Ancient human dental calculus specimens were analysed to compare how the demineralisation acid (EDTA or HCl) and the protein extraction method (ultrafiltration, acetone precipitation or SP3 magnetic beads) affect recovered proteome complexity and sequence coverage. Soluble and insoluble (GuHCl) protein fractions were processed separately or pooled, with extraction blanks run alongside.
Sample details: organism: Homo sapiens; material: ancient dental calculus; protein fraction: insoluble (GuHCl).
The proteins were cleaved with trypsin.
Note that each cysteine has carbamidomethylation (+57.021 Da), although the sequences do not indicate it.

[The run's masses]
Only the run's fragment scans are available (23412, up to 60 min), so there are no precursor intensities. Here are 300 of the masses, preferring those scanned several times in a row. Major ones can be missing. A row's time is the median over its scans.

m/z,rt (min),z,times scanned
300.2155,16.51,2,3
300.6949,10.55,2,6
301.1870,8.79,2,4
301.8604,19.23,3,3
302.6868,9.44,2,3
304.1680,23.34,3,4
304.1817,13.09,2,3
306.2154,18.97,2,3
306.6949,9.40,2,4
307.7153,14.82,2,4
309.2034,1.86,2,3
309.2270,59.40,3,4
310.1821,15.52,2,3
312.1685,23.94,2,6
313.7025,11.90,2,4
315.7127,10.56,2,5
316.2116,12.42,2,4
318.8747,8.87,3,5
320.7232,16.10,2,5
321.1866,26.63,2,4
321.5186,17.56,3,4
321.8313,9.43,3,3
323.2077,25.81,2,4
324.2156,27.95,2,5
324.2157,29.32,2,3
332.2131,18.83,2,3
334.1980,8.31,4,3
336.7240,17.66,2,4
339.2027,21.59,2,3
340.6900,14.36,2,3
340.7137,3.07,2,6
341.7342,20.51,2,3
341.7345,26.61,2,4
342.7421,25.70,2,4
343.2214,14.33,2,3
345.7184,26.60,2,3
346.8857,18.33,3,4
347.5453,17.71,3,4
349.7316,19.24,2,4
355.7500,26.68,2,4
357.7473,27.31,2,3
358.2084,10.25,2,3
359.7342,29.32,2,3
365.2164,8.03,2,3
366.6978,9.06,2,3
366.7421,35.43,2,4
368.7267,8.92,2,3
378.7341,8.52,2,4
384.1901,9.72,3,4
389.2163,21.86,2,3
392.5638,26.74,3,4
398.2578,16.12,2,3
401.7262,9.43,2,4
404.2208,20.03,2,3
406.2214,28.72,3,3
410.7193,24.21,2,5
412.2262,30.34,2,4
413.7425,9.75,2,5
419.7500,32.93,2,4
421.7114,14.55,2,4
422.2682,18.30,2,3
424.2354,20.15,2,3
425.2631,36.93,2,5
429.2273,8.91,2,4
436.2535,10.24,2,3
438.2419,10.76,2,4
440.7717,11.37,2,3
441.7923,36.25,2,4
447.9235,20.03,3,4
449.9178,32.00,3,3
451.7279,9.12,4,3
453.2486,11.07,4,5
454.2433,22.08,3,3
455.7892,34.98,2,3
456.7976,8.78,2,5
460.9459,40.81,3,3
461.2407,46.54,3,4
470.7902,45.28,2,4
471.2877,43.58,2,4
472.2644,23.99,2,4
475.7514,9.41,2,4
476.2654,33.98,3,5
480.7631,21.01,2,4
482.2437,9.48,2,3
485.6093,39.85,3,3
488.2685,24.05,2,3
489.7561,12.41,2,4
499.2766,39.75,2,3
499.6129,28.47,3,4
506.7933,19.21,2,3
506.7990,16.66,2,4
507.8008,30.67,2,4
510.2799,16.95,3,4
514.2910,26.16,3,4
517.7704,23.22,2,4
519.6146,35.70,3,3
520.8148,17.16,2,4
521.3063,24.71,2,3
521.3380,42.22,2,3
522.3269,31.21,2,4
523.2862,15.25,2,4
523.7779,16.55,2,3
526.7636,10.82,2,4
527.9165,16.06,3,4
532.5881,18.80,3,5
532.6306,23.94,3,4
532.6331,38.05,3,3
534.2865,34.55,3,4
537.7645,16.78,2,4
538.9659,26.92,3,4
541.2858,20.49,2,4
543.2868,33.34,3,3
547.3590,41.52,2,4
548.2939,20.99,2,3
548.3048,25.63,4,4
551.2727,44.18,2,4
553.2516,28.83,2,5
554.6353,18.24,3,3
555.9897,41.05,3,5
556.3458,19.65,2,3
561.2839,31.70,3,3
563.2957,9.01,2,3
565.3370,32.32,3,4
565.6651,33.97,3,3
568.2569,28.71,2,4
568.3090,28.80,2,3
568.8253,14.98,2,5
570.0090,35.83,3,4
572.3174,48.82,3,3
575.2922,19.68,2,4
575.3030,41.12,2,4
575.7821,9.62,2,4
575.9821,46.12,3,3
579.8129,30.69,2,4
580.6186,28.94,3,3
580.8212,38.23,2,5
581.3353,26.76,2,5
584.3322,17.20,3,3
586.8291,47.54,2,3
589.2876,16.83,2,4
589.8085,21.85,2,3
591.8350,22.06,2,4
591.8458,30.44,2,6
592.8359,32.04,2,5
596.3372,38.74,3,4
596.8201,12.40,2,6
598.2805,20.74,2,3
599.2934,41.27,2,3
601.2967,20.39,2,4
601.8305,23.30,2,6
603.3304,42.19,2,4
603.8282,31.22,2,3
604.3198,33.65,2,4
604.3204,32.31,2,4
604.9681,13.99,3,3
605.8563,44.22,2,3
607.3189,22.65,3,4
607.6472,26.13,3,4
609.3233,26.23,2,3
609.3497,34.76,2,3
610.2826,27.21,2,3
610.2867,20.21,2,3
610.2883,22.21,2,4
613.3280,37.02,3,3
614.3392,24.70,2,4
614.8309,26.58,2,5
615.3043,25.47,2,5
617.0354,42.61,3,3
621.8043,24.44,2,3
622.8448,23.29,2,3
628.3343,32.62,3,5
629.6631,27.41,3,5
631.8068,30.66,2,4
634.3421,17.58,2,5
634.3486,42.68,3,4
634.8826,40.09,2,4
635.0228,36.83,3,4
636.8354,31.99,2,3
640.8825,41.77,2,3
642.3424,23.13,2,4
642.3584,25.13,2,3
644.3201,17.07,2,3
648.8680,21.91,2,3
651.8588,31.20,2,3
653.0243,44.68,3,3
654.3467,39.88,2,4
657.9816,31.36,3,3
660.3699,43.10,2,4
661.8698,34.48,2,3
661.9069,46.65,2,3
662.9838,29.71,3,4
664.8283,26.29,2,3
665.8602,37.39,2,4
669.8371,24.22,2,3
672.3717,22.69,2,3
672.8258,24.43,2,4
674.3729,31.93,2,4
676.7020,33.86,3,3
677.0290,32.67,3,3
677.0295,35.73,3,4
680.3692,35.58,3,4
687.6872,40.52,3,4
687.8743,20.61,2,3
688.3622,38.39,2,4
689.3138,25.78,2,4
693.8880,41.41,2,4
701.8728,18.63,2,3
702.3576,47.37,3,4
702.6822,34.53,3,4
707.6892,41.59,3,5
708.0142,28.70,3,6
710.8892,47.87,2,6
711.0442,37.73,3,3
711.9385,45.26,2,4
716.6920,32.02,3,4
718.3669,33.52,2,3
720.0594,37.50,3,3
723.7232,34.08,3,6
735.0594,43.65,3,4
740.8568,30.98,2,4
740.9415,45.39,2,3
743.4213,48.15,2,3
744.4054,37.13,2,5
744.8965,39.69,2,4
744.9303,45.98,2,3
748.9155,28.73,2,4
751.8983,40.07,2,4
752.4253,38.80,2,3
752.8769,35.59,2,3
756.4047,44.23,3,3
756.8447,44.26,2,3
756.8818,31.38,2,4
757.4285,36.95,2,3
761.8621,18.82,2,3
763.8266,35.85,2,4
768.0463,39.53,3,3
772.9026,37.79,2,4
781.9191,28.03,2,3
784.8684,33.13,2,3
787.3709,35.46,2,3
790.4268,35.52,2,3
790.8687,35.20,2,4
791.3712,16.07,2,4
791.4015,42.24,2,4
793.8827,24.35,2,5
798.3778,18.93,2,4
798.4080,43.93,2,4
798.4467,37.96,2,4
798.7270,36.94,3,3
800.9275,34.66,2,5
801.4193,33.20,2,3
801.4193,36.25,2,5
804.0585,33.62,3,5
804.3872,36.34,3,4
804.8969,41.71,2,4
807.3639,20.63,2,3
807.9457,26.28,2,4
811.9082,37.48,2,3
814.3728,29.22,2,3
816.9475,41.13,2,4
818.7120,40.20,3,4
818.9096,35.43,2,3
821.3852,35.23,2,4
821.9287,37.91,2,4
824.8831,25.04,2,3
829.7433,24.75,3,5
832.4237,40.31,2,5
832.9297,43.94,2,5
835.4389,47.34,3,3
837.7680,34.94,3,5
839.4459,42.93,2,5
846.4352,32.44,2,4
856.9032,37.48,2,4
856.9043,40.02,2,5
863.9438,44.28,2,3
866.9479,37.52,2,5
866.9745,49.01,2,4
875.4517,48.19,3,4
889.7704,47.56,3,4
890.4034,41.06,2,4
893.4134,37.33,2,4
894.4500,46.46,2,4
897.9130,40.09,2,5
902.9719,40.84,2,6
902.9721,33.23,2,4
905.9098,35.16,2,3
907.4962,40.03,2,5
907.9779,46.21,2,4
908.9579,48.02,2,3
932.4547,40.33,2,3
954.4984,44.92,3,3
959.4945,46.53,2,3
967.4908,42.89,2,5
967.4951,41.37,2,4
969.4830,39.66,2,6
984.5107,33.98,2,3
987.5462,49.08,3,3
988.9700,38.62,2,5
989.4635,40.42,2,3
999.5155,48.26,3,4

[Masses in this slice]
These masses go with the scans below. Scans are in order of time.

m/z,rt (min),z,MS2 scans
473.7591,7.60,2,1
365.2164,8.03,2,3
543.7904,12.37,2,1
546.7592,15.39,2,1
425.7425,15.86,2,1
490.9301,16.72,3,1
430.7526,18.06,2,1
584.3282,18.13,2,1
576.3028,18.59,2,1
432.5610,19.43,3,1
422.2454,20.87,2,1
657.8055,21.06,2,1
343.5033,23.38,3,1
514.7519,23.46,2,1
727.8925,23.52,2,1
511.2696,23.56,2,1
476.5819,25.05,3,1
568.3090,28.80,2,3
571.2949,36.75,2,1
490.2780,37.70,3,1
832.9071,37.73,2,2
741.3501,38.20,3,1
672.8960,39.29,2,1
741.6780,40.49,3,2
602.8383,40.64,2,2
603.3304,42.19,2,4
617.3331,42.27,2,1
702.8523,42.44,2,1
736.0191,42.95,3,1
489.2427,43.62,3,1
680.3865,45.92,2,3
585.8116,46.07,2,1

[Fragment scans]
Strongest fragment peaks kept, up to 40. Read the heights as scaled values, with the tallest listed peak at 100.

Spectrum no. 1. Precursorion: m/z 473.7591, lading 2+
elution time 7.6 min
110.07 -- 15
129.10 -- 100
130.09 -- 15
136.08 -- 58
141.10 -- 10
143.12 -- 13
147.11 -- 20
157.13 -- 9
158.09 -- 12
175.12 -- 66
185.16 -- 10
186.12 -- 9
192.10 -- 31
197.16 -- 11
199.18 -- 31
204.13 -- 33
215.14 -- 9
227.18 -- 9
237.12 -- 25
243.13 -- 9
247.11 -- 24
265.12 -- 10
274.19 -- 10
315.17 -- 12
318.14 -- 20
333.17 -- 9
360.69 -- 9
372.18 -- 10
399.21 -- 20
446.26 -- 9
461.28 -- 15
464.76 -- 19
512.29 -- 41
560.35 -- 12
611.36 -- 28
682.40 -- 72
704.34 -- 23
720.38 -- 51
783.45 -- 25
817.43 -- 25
Candidates:
1. YTAVISHR (99%)
Assigned peaks: y1 (175.12) | y3 (399.21) | y4 (512.29) | y5 (611.36) | y6 (682.40) | y7 (783.45) | b2 (265.12) | y1-17 (158.09) | b2-18 (247.11) | b3-18 (318.14) | a2 (237.12) | Imm-H (110.07) | Imm-Y (136.08)

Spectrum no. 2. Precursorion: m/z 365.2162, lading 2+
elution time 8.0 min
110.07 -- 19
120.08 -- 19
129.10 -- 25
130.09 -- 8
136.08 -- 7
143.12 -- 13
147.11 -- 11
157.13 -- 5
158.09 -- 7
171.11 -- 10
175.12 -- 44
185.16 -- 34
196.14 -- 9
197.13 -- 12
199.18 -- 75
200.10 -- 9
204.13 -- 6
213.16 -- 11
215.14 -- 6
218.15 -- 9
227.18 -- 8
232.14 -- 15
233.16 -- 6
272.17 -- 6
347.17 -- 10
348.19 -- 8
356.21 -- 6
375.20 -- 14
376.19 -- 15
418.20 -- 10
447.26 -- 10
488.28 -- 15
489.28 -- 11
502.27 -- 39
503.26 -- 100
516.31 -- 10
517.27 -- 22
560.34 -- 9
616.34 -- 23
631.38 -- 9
Candidates:
1. LIGAAQ(deam)R (95%)
Assigned peaks: y1 (175.12) | y3 (375.20) | y5 (503.26) | y6 (616.34) | b2 (227.18) | y1-17 (158.09) | a2 (199.18) | p-18^2 (356.21) | internal IG-28 (143.12) | internal IG (171.11) | internal GAA (200.10)

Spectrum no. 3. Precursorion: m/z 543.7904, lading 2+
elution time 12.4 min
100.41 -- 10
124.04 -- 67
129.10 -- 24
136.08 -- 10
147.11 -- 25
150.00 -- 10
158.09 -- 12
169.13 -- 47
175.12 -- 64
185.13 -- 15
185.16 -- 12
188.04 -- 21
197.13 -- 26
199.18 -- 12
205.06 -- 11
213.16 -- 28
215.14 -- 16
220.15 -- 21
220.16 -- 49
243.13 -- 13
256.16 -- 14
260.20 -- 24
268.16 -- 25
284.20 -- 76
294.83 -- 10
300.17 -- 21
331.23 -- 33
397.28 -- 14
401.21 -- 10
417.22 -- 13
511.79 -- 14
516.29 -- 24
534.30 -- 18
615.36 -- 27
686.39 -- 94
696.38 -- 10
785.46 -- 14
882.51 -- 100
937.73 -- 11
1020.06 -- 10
Candidates:
1. GM(ox)PVAVVQGGR (99%)
Assigned peaks: y1 (175.12) | y4 (417.22) | y5 (516.29) | y6 (615.36) | y7 (686.39) | y8 (785.46) | y9 (882.51) | b2 (205.06) | y1-17 (158.09) | p-64^2 (511.79) | internal PVA (268.16)

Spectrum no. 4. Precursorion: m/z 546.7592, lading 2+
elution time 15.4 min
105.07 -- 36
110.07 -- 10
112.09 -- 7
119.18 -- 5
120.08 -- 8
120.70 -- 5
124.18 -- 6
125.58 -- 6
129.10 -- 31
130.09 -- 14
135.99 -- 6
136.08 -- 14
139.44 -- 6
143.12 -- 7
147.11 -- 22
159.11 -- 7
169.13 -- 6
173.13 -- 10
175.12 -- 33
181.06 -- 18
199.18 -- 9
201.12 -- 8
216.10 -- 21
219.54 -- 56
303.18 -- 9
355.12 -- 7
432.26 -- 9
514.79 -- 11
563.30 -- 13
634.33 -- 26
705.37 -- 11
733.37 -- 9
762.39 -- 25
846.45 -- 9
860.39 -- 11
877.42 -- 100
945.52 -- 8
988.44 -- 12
Candidates:
1. SQDGAAMSIGR (99%)
Assigned peaks: y1 (175.12) | y4 (432.26) | y5 (563.30) | y6 (634.33) | y7 (705.37) | y8 (762.39) | y9 (877.42) | b2 (216.10) | y9-17 (860.39) | y10-17 (988.44) | internal SI-28 (173.13) | internal SI (201.12) | Imm-R-17 (112.09)

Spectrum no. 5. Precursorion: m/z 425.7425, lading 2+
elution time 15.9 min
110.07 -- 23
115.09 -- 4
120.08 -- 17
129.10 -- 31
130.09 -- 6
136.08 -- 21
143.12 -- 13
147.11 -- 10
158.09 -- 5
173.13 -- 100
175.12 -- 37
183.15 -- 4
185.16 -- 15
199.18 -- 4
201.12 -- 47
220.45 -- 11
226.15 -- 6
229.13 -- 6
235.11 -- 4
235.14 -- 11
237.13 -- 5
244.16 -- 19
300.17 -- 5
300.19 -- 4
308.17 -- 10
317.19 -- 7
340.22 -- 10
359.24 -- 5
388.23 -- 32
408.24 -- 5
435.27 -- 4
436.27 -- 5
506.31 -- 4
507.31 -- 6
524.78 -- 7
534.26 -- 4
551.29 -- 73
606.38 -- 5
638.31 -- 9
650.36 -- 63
Candidates:
1. SLVYAAAR (85%)
Assigned peaks: y1 (175.12) | y3 (317.19) | y4 (388.23) | y5 (551.29) | y6 (650.36) | b2 (201.12) | b3 (300.19) | y1-17 (158.09) | y2-17 (229.13) | y3-17 (300.17) | y5-17 (534.26) | a2 (173.13) | internal YA (235.11) | Imm-Y (136.08)

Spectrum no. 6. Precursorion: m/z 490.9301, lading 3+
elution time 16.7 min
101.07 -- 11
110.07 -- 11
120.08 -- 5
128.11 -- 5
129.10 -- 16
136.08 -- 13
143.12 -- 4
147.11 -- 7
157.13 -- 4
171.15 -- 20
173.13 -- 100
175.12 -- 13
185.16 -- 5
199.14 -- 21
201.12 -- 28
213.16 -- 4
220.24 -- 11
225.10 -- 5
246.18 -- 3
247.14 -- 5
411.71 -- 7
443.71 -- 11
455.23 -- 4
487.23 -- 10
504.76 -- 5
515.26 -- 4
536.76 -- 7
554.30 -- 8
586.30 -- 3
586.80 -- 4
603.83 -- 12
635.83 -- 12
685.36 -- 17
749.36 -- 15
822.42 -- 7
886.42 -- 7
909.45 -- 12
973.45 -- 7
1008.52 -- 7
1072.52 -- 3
Candidates:
1. TVVVVSHGLEQM(ox)R (99%)
Assigned peaks: y1 (175.12) | y6 (749.36) | y7 (886.42) | y7^2 (443.71) | y8 (973.45) | y8^2 (487.23) | y9 (1072.52) | y9^2 (536.76) | y10^2 (586.30) | y11^2 (635.83) | y12^2 (685.36) | b2 (201.12) | y4-64 (515.26) | y7-64 (822.42) | y7-64^2 (411.71) | y8-64 (909.45) | y8-64^2 (455.23) | y9-64 (1008.52) | y9-64^2 (504.76) | y10-64^2 (554.30) | y11-64^2 (603.83) | a2 (173.13) | internal VV-28 (171.15) | internal VV (199.14) | internal SH (225.10) | Imm-Q (101.07) | Imm-H (110.07) | y10^2 13C (586.80)

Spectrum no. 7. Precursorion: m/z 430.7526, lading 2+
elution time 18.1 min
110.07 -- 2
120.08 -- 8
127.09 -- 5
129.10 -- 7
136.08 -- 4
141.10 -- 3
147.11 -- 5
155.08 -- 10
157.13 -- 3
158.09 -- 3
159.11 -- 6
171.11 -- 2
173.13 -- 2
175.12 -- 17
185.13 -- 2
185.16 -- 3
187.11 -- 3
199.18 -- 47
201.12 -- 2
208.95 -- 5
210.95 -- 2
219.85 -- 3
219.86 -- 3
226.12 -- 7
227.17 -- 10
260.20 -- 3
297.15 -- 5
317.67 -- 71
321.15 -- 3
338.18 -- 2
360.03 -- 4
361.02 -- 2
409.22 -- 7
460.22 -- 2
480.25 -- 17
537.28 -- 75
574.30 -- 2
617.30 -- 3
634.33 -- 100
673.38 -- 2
Candidates:
1. ILPGAAYR (95%)
Assigned peaks: y1 (175.12) | y2 (338.18) | y3 (409.22) | y4 (480.25) | y5 (537.28) | y6 (634.33) | y6^2 (317.67) | b2 (227.17) | y1-17 (158.09) | y2-17 (321.15) | y6-17 (617.30) | a2 (199.18) | internal PG-28 (127.09) | internal PG (155.08) | internal PGA (226.12) | internal PGAA (297.15) | internal PGAAY (460.22) | Imm-Y (136.08)

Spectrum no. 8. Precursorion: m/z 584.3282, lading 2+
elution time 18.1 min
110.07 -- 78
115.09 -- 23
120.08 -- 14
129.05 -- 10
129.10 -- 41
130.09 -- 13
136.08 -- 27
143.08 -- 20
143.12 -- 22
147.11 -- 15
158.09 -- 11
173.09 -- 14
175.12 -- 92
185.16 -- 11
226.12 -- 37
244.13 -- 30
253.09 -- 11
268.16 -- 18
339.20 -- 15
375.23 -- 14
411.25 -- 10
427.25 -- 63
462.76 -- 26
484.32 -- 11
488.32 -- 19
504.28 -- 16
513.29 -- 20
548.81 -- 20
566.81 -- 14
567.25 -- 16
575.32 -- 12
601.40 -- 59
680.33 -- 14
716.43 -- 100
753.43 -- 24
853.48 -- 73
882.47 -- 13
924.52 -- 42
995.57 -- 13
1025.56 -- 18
Candidates:
1. AATAHDLLTVR (99%)
Assigned peaks: y1 (175.12) | y3 (375.23) | y4 (488.32) | y5 (601.40) | y6 (716.43) | y7 (853.48) | y7^2 (427.25) | y8 (924.52) | y8^2 (462.76) | y9 (1025.56) | y9^2 (513.29) | y10^2 (548.81) | b2 (143.08) | b3 (244.13) | b6 (567.25) | b7 (680.33) | y1-17 (158.09) | y9-18^2 (504.28) | b3-18 (226.12) | a2 (115.09) | p-18^2 (575.32) | internal AT (173.09) | internal HD (253.09) | Imm-H (110.07)

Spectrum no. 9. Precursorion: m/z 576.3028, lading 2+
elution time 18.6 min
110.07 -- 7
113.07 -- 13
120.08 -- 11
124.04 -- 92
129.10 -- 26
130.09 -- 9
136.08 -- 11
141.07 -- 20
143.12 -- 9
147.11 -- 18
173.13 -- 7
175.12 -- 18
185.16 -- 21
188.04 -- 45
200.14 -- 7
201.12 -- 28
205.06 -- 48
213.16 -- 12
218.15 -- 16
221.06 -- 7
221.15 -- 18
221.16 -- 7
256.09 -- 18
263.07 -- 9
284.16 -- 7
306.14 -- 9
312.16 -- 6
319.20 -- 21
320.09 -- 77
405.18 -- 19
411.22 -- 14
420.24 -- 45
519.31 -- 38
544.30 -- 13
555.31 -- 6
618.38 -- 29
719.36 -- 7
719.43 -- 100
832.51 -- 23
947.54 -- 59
Candidates:
1. GM(ox)DITVVTTAK (99%)
Assigned peaks: y1 (147.11) | y2 (218.15) | y3 (319.20) | y4 (420.24) | y5 (519.31) | y6 (618.38) | y7 (719.43) | y8 (832.51) | y9 (947.54) | b2 (205.06) | b3 (320.09) | y1-18 (129.10) | y1-17 (130.09) | y2-18 (200.14) | y2-17 (201.12) | b2-64 (141.07) | b3-64 (256.09) | p-64^2 (544.30) | internal M(ox)D (263.07)

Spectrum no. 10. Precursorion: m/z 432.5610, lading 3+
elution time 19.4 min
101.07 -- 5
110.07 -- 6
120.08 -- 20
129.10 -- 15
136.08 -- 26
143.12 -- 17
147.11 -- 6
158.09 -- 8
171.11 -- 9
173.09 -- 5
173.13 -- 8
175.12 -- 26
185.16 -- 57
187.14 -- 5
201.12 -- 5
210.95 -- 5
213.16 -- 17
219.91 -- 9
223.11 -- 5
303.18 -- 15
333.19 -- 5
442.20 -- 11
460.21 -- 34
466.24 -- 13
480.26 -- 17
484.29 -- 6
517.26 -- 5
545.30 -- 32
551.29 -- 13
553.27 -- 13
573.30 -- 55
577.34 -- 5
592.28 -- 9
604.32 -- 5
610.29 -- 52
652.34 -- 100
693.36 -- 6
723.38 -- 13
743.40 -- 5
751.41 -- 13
Candidates:
1. RSQ(deam)SILGSYGAR (95%)
Assigned peaks: y1 (175.12) | y3 (303.18) | y4 (466.24) | y5 (553.27) | y6 (610.29) | y7 (723.38) | b4 (460.21) | b5 (573.30) | b7 (743.40) | y1-17 (158.09) | y6-18 (592.28) | b4-18 (442.20) | a5 (545.30) | internal LG-28 (143.12) | internal LG (171.11) | internal SI-28 (173.13) | internal SI (201.12) | Imm-Y (136.08)

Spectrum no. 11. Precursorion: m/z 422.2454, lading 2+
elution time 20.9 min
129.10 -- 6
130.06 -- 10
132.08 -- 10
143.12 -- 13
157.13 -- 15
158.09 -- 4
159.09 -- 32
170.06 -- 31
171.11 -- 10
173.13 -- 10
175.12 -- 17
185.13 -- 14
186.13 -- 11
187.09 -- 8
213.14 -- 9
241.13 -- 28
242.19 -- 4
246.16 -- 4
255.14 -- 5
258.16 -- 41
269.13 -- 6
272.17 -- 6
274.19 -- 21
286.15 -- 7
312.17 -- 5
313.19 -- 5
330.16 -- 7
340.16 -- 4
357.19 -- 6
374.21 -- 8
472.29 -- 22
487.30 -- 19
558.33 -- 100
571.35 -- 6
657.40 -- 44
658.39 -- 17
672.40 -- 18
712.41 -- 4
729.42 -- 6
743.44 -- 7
Candidates:
1. WVAALAGR (75%)
Assigned peaks: y1 (175.12) | y5 (487.30) | y6 (558.33) | y7 (657.40) | b2 (286.15) | b3 (357.19) | y1-17 (158.09) | a2 (258.16) | internal VA-28 (143.12) | internal AL-28 (157.13) | internal VA (171.11) | internal AL (185.13) | internal ALAG (313.19) | Imm-W (159.09)

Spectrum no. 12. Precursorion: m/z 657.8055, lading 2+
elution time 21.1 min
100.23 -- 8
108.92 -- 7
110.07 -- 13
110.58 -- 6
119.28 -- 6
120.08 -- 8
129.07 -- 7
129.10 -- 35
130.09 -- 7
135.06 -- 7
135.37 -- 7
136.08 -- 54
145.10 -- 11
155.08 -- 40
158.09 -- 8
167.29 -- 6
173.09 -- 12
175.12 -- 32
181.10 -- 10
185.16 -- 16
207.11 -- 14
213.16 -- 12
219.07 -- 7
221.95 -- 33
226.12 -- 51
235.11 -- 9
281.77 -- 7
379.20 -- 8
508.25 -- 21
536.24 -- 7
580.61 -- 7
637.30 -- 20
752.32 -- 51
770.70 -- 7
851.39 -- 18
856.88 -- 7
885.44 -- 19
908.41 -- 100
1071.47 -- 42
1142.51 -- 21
Candidates:
1. ATAYGVDETTMR (99%)
Assigned peaks: y1 (175.12) | y4 (508.25) | y5 (637.30) | y6 (752.32) | y7 (851.39) | y9 (1071.47) | y9^2 (536.24) | y10 (1142.51) | b2 (173.09) | y1-17 (158.09) | b2-18 (155.08) | b3-18 (226.12) | a2 (145.10) | internal AY-28 (207.11) | internal AY (235.11) | Imm-Y (136.08)

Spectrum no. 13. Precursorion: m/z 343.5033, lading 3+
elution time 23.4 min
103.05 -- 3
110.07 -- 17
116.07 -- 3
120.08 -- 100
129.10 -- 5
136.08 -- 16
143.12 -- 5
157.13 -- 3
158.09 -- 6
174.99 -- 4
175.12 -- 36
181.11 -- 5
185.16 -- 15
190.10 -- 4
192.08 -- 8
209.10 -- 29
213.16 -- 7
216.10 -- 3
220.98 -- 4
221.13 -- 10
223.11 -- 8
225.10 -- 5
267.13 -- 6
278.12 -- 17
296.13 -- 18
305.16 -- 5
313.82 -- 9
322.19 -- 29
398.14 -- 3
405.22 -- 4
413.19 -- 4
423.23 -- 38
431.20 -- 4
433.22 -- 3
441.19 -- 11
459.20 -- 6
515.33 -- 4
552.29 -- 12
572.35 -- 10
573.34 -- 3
Candidates:
1. AHSYFTFR (99%)
Assigned peaks: y1 (175.12) | y2 (322.19) | y3 (423.23) | b2 (209.10) | b3 (296.13) | b4 (459.20) | y1-17 (158.09) | y2-17 (305.16) | y3-18 (405.22) | y4-18 (552.29) | b3-18 (278.12) | b4-18 (441.19) | a2 (181.11) | a4 (431.20) | internal HS (225.10) | Imm-H (110.07) | Imm-F (120.08) | Imm-Y (136.08)

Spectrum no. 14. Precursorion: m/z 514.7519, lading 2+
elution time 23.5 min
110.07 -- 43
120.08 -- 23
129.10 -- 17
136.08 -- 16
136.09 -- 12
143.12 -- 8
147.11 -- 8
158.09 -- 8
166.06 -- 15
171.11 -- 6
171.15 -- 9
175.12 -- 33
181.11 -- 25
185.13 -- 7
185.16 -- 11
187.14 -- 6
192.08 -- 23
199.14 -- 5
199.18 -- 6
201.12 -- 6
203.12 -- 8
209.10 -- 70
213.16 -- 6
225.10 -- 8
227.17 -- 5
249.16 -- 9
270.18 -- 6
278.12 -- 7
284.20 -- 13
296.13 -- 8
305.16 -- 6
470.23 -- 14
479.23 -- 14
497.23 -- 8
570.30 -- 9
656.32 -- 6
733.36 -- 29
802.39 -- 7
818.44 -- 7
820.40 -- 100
Same neutral mass as scan 13, at another charge and at about the same time. Recurring here: that scan's b2, b3 and y1.
Candidates:
1. AHSYFTFR (99%)
Assigned peaks: y1 (175.12) | y4 (570.30) | y5 (733.36) | y6 (820.40) | y7^2 (479.23) | b2 (209.10) | b3 (296.13) | y1-17 (158.09) | y2-17 (305.16) | y6-18 (802.39) | y7-18^2 (470.23) | b3-18 (278.12) | a2 (181.11) | internal HS (225.10) | Imm-H (110.07) | Imm-F (120.08) | Imm-Y (136.08)

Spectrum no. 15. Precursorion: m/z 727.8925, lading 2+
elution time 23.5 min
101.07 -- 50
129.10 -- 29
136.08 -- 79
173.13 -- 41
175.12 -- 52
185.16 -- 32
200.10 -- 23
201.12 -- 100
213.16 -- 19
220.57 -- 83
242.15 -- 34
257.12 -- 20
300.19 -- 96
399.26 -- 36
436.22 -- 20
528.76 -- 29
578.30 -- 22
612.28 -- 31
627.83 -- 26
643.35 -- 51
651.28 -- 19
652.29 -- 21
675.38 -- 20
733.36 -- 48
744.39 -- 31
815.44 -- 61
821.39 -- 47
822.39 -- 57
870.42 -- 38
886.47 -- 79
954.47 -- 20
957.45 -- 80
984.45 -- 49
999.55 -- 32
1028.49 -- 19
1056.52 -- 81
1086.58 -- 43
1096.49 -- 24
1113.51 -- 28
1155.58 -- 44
Relative to scan 6, the neutral mass is about 16.00 Da lighter. Recurring here: scan 6's b2 and y1. Moved by the same mass, divided by the ion's charge: that scan's y6 to 733.36, y7 to 870.42, y8 to 957.45, y9 to 1056.52, y9^2 to 528.76.
Candidates:
1. TVVVVSHGLEQMR (99%)
Assigned peaks: y1 (175.12) | y6 (733.36) | y7 (870.42) | y8 (957.45) | y9 (1056.52) | y9^2 (528.76) | y10 (1155.58) | y10^2 (578.30) | y11^2 (627.83) | b2 (201.12) | b3 (300.19) | b4 (399.26) | a2 (173.13) | Imm-Q (101.07)

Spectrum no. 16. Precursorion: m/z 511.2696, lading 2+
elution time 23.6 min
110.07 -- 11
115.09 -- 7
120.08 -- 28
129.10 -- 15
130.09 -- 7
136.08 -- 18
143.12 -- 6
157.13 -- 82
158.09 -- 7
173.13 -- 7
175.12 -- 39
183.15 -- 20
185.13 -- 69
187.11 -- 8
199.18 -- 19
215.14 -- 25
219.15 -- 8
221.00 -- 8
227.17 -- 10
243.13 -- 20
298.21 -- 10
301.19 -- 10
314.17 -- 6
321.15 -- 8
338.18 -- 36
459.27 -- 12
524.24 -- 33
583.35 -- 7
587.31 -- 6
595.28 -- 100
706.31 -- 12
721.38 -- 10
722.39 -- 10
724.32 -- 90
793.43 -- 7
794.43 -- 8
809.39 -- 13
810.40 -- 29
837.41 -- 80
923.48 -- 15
Candidates:
1. ALLEAGEYR (99%)
Assigned peaks: y1 (175.12) | y2 (338.18) | y4 (524.24) | y5 (595.28) | y6 (724.32) | y7 (837.41) | b2 (185.13) | b3 (298.21) | y1-17 (158.09) | y2-17 (321.15) | y6-18 (706.31) | a2 (157.13) | internal LL-28 (199.18) | internal LE-28 (215.14) | internal LL (227.17) | internal LE (243.13) | internal LEA (314.17) | Imm-Y (136.08)

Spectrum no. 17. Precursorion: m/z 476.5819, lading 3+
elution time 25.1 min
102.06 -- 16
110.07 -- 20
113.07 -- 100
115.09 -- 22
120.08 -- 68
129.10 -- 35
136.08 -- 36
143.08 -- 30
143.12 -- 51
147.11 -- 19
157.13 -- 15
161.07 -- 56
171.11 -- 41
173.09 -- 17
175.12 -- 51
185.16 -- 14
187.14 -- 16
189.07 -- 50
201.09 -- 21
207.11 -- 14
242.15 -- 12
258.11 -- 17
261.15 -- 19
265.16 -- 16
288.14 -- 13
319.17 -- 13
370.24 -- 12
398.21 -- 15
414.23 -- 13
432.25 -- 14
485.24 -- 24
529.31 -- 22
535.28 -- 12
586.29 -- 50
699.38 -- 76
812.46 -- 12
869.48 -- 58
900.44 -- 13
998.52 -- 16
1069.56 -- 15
Candidates:
1. GMVAAEGILTSHGGK (99%)
Assigned peaks: y1 (147.11) | y3 (261.15) | y4 (398.21) | y5 (485.24) | y6 (586.29) | y7 (699.38) | y8 (812.46) | y9 (869.48) | y10 (998.52) | y11 (1069.56) | y11^2 (535.28) | b2 (189.07) | b3 (288.14) | y1-18 (129.10) | a2 (161.07) | internal AA-28 (115.09) | internal AA (143.08) | internal VA-28 (143.12) | internal VA (171.11) | internal AE-28 (173.09) | internal AE (201.09) | internal VAA (242.15) | internal AEG (258.11) | Imm-E (102.06) | Imm-H (110.07)

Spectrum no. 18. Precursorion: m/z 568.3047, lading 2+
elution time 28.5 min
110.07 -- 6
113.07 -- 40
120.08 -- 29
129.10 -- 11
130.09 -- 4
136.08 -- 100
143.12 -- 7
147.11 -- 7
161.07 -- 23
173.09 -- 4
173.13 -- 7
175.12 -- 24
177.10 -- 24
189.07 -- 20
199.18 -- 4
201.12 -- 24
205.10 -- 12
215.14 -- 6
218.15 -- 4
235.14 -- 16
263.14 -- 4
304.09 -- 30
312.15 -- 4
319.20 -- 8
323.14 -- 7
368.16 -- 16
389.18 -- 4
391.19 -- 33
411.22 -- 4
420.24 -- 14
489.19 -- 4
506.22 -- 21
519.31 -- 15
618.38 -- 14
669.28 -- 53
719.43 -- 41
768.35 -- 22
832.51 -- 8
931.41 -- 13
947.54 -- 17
Against scan 9, this peptide measures about 16.00 Da lighter. Shared peaks include that scan's y2, y3, y4, y5, y6, y7, y8 and y9. Moved by the same mass: that scan's b2 to 189.07, b3 to 304.09.
Candidates:
1. GMDITVVTTAK (99%)
Assigned peaks: y1 (147.11) | y2 (218.15) | y3 (319.20) | y4 (420.24) | y5 (519.31) | y6 (618.38) | y7 (719.43) | y8 (832.51) | y9 (947.54) | b2 (189.07) | b3 (304.09) | y1-18 (129.10) | y1-17 (130.09) | y2-17 (201.12) | a2 (161.07)

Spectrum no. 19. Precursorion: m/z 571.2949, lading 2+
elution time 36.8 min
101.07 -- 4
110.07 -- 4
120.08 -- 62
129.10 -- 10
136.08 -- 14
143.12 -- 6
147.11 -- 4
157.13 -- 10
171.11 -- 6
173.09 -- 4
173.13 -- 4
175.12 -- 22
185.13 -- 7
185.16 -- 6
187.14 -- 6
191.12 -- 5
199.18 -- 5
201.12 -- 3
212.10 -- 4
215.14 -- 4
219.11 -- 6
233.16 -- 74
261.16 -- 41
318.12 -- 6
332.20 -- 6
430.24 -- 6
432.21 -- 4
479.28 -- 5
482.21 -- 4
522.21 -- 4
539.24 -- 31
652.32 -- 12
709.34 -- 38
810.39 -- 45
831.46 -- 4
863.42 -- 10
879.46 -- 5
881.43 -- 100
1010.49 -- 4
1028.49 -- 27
Candidates:
1. IFATGLGFCR (99%)
Assigned peaks: y1 (175.12) | y3 (482.21) | y4 (539.24) | y5 (652.32) | y6 (709.34) | y7 (810.39) | y8 (881.43) | y9 (1028.49) | b2 (261.16) | b3 (332.20) | y2-17 (318.12) | y4-17 (522.21) | y8-18 (863.42) | y8-18^2 (432.21) | y9-18 (1010.49) | a2 (233.16) | internal GL-28 (143.12) | internal GL (171.11) | internal AT (173.09) | internal FA-28 (191.12) | internal FA (219.11) | Imm-F (120.08)

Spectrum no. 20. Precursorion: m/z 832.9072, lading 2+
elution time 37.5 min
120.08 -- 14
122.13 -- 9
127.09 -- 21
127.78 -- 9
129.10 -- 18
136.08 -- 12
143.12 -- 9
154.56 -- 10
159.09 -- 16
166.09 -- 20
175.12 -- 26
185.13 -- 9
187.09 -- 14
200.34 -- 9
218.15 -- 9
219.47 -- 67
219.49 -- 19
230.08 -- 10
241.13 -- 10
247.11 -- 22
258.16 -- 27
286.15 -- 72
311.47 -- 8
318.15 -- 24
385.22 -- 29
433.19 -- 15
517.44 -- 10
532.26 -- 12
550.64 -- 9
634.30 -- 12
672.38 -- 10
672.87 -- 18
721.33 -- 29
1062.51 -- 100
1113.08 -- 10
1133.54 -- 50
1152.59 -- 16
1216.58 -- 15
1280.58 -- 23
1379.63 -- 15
Candidates:
1. VWVM(ox)APMISTADEAK (99%)
Assigned peaks: y2 (218.15) | y6 (634.30) | y7 (721.33) | y10 (1062.51) | y11 (1133.54) | y12 (1280.58) | b2 (286.15) | b3 (385.22) | b4 (532.26) | y1-18 (129.10) | y12-64 (1216.58) | a2 (258.16) | internal VM(ox) (247.11) | internal VM(ox)A (318.15) | internal WVM(ox) (433.19) | Imm-W (159.09)

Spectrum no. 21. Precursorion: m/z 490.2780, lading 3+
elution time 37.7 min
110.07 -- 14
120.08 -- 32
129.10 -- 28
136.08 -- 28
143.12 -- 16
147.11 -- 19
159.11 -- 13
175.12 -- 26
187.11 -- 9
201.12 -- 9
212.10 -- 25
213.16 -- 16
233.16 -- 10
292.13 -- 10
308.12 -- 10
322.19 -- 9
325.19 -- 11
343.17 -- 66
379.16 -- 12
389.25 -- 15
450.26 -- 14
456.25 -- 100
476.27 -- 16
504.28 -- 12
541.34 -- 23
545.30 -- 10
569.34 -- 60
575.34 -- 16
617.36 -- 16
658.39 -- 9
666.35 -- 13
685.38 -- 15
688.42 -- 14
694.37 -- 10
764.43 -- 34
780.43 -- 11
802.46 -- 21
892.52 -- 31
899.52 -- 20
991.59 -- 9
Candidates:
1. VSGYAVKFIDLTR (99%)
Assigned peaks: y1 (175.12) | y3 (389.25) | y4 (504.28) | y5 (617.36) | y6 (764.43) | y7 (892.52) | y8 (991.59) | y12^2 (685.38) | b2 (187.11) | a2 (159.11) | internal GYA (292.13) | internal SGY (308.12) | internal SGYA (379.16) | Imm-F (120.08) | Imm-Y (136.08)

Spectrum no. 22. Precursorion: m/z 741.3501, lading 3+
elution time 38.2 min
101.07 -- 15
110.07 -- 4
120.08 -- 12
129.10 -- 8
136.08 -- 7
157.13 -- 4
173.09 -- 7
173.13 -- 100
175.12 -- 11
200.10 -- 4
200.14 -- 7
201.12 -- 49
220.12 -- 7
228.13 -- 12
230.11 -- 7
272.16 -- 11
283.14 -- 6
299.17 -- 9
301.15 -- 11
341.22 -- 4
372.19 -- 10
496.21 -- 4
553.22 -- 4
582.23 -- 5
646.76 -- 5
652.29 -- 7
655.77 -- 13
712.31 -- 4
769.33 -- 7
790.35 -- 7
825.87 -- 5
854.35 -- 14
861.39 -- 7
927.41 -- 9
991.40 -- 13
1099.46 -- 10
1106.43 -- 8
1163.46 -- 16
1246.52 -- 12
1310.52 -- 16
Candidates:
1. TVATQALNIFGDHSDVM(ox)ACR (99%)
Assigned peaks: y1 (175.12) | y4 (553.22) | y5 (652.29) | y7 (854.35) | y8 (991.40) | y8^2 (496.21) | y9 (1106.43) | y10 (1163.46) | y10^2 (582.23) | y11 (1310.52) | y11^2 (655.77) | y12^2 (712.31) | y13^2 (769.33) | y14^2 (825.87) | y15^2 (861.39) | b2 (201.12) | b3 (272.16) | y7-64 (790.35) | y8-64 (927.41) | y10-64 (1099.46) | y11-64 (1246.52) | y11-18^2 (646.76) | a2 (173.13) | internal AT (173.09) | internal QA (200.10) | internal LN-28 (200.14) | internal LN (228.13) | internal TQ (230.11) | internal ATQ-18 (283.14) | internal ALN (299.17) | internal ATQ (301.15) | internal LNI (341.22) | internal ATQA (372.19) | Imm-Q (101.07) | Imm-H (110.07) | Imm-F (120.08)

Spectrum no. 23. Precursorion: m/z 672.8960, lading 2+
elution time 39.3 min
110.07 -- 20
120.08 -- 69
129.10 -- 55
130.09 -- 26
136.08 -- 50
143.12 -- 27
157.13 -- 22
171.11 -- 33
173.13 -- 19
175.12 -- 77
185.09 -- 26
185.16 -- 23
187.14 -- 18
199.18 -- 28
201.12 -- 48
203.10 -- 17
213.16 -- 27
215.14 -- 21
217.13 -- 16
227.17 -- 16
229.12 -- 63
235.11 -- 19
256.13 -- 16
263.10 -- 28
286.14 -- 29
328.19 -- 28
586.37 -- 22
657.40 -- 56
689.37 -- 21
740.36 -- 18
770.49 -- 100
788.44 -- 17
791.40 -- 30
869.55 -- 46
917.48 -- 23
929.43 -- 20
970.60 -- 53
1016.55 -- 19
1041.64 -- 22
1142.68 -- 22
Candidates:
1. TTTATVLAQALVR (99%)
Assigned peaks: y1 (175.12) | y5 (586.37) | y6 (657.40) | y7 (770.49) | y8 (869.55) | y9 (970.60) | y10 (1041.64) | y11 (1142.68) | b2 (203.10) | b2-18 (185.09) | b3-18 (286.14)

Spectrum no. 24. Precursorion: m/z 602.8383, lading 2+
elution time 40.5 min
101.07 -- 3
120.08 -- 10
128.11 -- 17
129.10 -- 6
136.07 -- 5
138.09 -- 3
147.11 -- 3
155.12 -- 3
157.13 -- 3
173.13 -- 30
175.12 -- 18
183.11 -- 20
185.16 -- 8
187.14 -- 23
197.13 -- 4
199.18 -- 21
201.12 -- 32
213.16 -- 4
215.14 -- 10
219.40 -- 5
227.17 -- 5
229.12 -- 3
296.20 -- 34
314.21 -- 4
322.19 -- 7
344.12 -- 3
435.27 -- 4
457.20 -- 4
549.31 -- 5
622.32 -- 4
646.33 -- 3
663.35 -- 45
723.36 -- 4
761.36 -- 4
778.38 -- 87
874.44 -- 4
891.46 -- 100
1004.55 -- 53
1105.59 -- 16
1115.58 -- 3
Candidates:
1. VTIIDNNLFR (99%)
Assigned peaks: y1 (175.12) | y2 (322.19) | y3 (435.27) | y4 (549.31) | y5 (663.35) | y6 (778.38) | y7 (891.46) | y8 (1004.55) | y9 (1105.59) | b2 (201.12) | b3 (314.21) | y5-17 (646.33) | y6-17 (761.36) | y7-17 (874.44) | b2-18 (183.11) | b3-18 (296.20) | a2 (173.13) | internal TI-28 (187.14) | internal TI-18 (197.13) | internal II-28 (199.18) | internal TI (215.14) | internal II (227.17) | internal ID (229.12) | internal DNN (344.12) | internal IDNN (457.20) | Imm-F (120.08)

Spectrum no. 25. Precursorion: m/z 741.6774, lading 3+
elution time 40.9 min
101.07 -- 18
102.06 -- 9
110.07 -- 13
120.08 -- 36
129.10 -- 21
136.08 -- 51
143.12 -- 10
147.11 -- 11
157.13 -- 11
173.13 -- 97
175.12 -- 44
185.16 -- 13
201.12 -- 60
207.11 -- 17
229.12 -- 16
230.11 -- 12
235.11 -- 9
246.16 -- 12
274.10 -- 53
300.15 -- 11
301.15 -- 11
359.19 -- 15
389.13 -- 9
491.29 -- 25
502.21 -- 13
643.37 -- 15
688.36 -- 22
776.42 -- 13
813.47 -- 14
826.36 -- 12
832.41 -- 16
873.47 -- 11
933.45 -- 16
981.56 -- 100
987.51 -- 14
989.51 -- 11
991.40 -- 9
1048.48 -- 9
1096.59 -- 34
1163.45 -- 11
Relative to scan 22, this peptide measures about 0.98 Da heavier. Shared peaks include that scan's b2, y1, y8 and y10. Shifted by that mass, divided by the ion's charge: scan 22's y14^2 to 826.36.
Candidates:
1. TVATQALN(deam)IFGDHSDVM(ox)ACR (55%)
Assigned peaks: y1 (175.12) | y8 (991.40) | y10 (1163.45) | y14^2 (826.36) | b2 (201.12) | a2 (173.13) | internal ALN(deam) (300.15) | internal ATQ (301.15) | Imm-Q (101.07) | Imm-H (110.07) | Imm-F (120.08)

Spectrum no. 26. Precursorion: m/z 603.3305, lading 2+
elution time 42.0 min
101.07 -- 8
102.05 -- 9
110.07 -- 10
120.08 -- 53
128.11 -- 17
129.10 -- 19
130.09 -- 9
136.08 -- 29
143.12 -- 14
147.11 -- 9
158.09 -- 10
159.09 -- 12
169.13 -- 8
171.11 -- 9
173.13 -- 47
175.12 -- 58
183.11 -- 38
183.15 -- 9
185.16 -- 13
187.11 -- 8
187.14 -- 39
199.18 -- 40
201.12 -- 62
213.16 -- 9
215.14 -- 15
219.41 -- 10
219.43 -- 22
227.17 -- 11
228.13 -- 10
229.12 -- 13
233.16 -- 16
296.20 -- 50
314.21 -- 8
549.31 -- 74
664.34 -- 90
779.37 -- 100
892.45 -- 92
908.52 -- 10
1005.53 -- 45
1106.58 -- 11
Against scan 24, the neutral mass is about 0.98 Da heavier. The peaks in common include scan 24's b2, b3, y1 and y4. Moved by the same mass: scan 24's y5 to 664.34, y6 to 779.37, y7 to 892.45, y8 to 1005.53, y9 to 1106.58.
Candidates:
1. VTIIDN(deam)NLFR (95%)
Assigned peaks: y1 (175.12) | y4 (549.31) | y5 (664.34) | y6 (779.37) | y7 (892.45) | y8 (1005.53) | y9 (1106.58) | b2 (201.12) | b3 (314.21) | y1-17 (158.09) | b2-18 (183.11) | b3-18 (296.20) | a2 (173.13) | internal TI-28 (187.14) | internal II-28 (199.18) | internal TI (215.14) | internal II (227.17) | internal NL (228.13) | internal ID (229.12) | Imm-F (120.08)

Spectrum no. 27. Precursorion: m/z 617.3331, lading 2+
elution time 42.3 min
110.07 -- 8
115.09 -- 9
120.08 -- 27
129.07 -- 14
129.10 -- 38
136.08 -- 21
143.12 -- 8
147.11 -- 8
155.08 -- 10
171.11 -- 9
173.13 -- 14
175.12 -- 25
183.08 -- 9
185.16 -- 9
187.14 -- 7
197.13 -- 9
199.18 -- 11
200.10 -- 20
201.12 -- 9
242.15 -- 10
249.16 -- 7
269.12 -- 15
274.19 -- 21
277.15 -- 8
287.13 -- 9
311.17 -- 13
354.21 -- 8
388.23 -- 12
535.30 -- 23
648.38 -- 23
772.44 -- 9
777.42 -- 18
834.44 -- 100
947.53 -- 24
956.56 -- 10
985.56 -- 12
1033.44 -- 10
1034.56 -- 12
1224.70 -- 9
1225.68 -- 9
Candidates:
1. AGASLGEIFAAAR (99%)
Assigned peaks: y1 (175.12) | y4 (388.23) | y5 (535.30) | y6 (648.38) | y7 (777.42) | y8 (834.44) | y9 (947.53) | y10 (1034.56) | b2 (129.07) | b3 (200.10) | b4 (287.13) | b4-18 (269.12) | internal LG-28 (143.12) | internal LG (171.11) | internal SL-28 (173.13) | internal SL (201.12) | Imm-F (120.08)

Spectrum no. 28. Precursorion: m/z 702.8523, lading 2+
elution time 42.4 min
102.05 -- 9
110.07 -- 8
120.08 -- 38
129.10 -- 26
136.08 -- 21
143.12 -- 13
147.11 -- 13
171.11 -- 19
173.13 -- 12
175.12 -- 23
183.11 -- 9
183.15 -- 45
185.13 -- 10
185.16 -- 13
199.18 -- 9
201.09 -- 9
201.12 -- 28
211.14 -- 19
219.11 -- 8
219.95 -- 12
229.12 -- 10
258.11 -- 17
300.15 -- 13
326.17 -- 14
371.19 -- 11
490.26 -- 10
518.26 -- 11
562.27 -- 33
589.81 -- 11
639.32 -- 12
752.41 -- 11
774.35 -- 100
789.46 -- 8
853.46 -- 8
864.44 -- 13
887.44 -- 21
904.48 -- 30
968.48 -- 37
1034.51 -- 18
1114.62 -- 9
Candidates:
1. LGEAFIPDLGGCR (99%)
Assigned peaks: y1 (175.12) | y5 (562.27) | y7 (774.35) | y8 (887.44) | y9 (1034.51) | b2 (171.11) | b3 (300.15) | b4 (371.19) | b5 (518.26) | a2 (143.12) | a5 (490.26) | internal IP-28 (183.15) | internal EA (201.09) | internal DL-28 (201.12) | internal IP (211.14) | internal AF (219.11) | internal DL (229.12) | internal GEA (258.11) | internal IPD (326.17) | Imm-E (102.05) | Imm-F (120.08)

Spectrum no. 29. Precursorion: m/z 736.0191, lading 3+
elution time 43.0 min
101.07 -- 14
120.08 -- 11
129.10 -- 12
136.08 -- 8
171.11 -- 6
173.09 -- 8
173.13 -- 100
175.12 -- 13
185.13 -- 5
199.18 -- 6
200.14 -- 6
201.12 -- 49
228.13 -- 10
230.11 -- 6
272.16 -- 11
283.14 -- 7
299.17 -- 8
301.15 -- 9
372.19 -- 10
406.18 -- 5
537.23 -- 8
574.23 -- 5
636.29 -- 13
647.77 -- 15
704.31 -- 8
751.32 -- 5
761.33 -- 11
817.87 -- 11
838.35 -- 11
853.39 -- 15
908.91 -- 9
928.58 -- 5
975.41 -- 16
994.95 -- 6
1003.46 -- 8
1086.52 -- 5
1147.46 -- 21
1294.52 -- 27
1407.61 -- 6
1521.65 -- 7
Relative to scan 22, the neutral mass is about 15.99 Da lighter. The peaks in common include scan 22's b2, b3 and y1. Shifted by that mass: that scan's y4 to 537.23, y5 to 636.29, y7 to 838.35, y8 to 975.41, y10 to 1147.46.
Candidates:
1. TVATQALNIFGDHSDVMACR (99%)
Assigned peaks: y1 (175.12) | y3 (406.18) | y4 (537.23) | y5 (636.29) | y6 (751.32) | y7 (838.35) | y8 (975.41) | y10 (1147.46) | y10^2 (574.23) | y11 (1294.52) | y11^2 (647.77) | y12 (1407.61) | y12^2 (704.31) | y13 (1521.65) | y13^2 (761.33) | y14^2 (817.87) | y15^2 (853.39) | y18^2 (1003.46) | b2 (201.12) | b3 (272.16) | y16-17^2 (908.91) | y18-17^2 (994.95) | a2 (173.13) | internal VA (171.11) | internal AT (173.09) | internal AL (185.13) | internal LN-28 (200.14) | internal LN (228.13) | internal TQ (230.11) | internal ATQ-18 (283.14) | internal ALN (299.17) | internal ATQ (301.15) | internal ATQA (372.19) | Imm-Q (101.07) | Imm-F (120.08)

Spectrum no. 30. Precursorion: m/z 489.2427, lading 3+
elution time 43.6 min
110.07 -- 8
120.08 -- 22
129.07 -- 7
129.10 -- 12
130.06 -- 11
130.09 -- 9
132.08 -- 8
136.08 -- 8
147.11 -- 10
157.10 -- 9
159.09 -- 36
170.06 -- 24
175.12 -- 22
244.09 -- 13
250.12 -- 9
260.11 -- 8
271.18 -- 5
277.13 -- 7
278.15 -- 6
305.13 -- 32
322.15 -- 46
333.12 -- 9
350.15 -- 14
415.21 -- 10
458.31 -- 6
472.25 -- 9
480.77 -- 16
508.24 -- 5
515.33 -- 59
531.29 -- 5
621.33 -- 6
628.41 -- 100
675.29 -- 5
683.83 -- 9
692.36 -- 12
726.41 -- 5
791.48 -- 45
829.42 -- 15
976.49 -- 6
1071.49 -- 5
Candidates:
1. VGADFFHAIETMK (99%)
Assigned peaks: y1 (147.11) | y2 (278.15) | y4 (508.24) | y5 (621.33) | y6 (692.36) | y7 (829.42) | y7^2 (415.21) | y8 (976.49) | y12^2 (683.83) | b2 (157.10) | y1-17 (130.09) | a2 (129.10) | internal GAD (244.09) | Imm-H (110.07) | Imm-F (120.08)

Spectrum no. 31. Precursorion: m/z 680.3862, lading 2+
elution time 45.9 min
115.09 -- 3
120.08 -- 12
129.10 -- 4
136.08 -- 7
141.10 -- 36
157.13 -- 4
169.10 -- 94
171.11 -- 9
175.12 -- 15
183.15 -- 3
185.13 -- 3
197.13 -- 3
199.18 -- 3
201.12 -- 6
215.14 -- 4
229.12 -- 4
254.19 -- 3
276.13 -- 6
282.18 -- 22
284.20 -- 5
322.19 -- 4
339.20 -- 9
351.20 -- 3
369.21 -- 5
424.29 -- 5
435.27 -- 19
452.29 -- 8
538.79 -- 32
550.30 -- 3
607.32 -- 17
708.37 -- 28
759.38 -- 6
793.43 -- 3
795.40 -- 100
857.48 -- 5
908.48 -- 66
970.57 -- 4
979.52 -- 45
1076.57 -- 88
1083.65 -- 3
Candidates:
1. LGIPAISTGDIFR (99%)
Assigned peaks: y1 (175.12) | y2 (322.19) | y3 (435.27) | y4 (550.30) | y5 (607.32) | y6 (708.37) | y7 (795.40) | y8 (908.48) | y9 (979.52) | y10 (1076.57) | y10^2 (538.79) | b2 (171.11) | b3 (284.20) | b5 (452.29) | a5 (424.29) | internal PA-28 (141.10) | internal AI-28 (157.13) | internal PA (169.10) | internal AI (185.13) | internal IS (201.12) | internal DI (229.12) | internal IPA (282.18) | internal GIPA (339.20) | internal PAIS (369.21) | Imm-F (120.08)

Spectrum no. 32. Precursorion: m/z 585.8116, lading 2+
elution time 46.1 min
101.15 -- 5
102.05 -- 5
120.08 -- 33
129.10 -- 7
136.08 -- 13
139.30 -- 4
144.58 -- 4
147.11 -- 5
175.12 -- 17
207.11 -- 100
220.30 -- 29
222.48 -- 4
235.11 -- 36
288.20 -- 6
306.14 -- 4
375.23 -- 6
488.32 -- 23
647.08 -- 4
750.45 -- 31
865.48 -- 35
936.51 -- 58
Candidates:
1. SFADYVLSIR (99%)
Assigned peaks: y1 (175.12) | y2 (288.20) | y3 (375.23) | y4 (488.32) | y6 (750.45) | y7 (865.48) | y8 (936.51) | b2 (235.11) | b3 (306.14) | a2 (207.11) | Imm-F (120.08) | Imm-Y (136.08)

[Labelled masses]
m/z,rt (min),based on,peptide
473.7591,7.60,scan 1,YTAVISHR
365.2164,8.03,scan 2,LIGAAQ(deam)R
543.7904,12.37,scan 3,GM(ox)PVAVVQGGR
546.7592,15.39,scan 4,SQDGAAMSIGR
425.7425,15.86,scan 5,SLVYAAAR
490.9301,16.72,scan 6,TVVVVSHGLEQM(ox)R
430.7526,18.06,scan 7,ILPGAAYR
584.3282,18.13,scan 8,AATAHDLLTVR
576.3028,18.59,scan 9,GM(ox)DITVVTTAK
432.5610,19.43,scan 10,RSQ(deam)SILGSYGAR
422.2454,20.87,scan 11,WVAALAGR (uncertain)
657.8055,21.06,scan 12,ATAYGVDETTMR
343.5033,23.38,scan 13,AHSYFTFR
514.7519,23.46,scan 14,AHSYFTFR
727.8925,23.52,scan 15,TVVVVSHGLEQMR
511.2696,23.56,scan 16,ALLEAGEYR
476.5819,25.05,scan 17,GMVAAEGILTSHGGK
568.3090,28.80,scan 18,GMDITVVTTAK
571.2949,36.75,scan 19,IFATGLGFCR
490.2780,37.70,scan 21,VSGYAVKFIDLTR
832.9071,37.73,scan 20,VWVM(ox)APMISTADEAK
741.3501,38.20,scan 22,TVATQALNIFGDHSDVM(ox)ACR
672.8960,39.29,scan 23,TTTATVLAQALVR
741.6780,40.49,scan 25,TVATQALN(deam)IFGDHSDVM(ox)ACR (uncertain)
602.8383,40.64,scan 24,VTIIDNNLFR
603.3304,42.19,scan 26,VTIIDN(deam)NLFR
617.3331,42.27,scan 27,AGASLGEIFAAAR
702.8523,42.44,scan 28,LGEAFIPDLGGCR
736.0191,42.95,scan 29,TVATQALNIFGDHSDVMACR
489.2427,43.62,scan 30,VGADFFHAIETMK
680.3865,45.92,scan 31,LGIPAISTGDIFR
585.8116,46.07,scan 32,SFADYVLSIR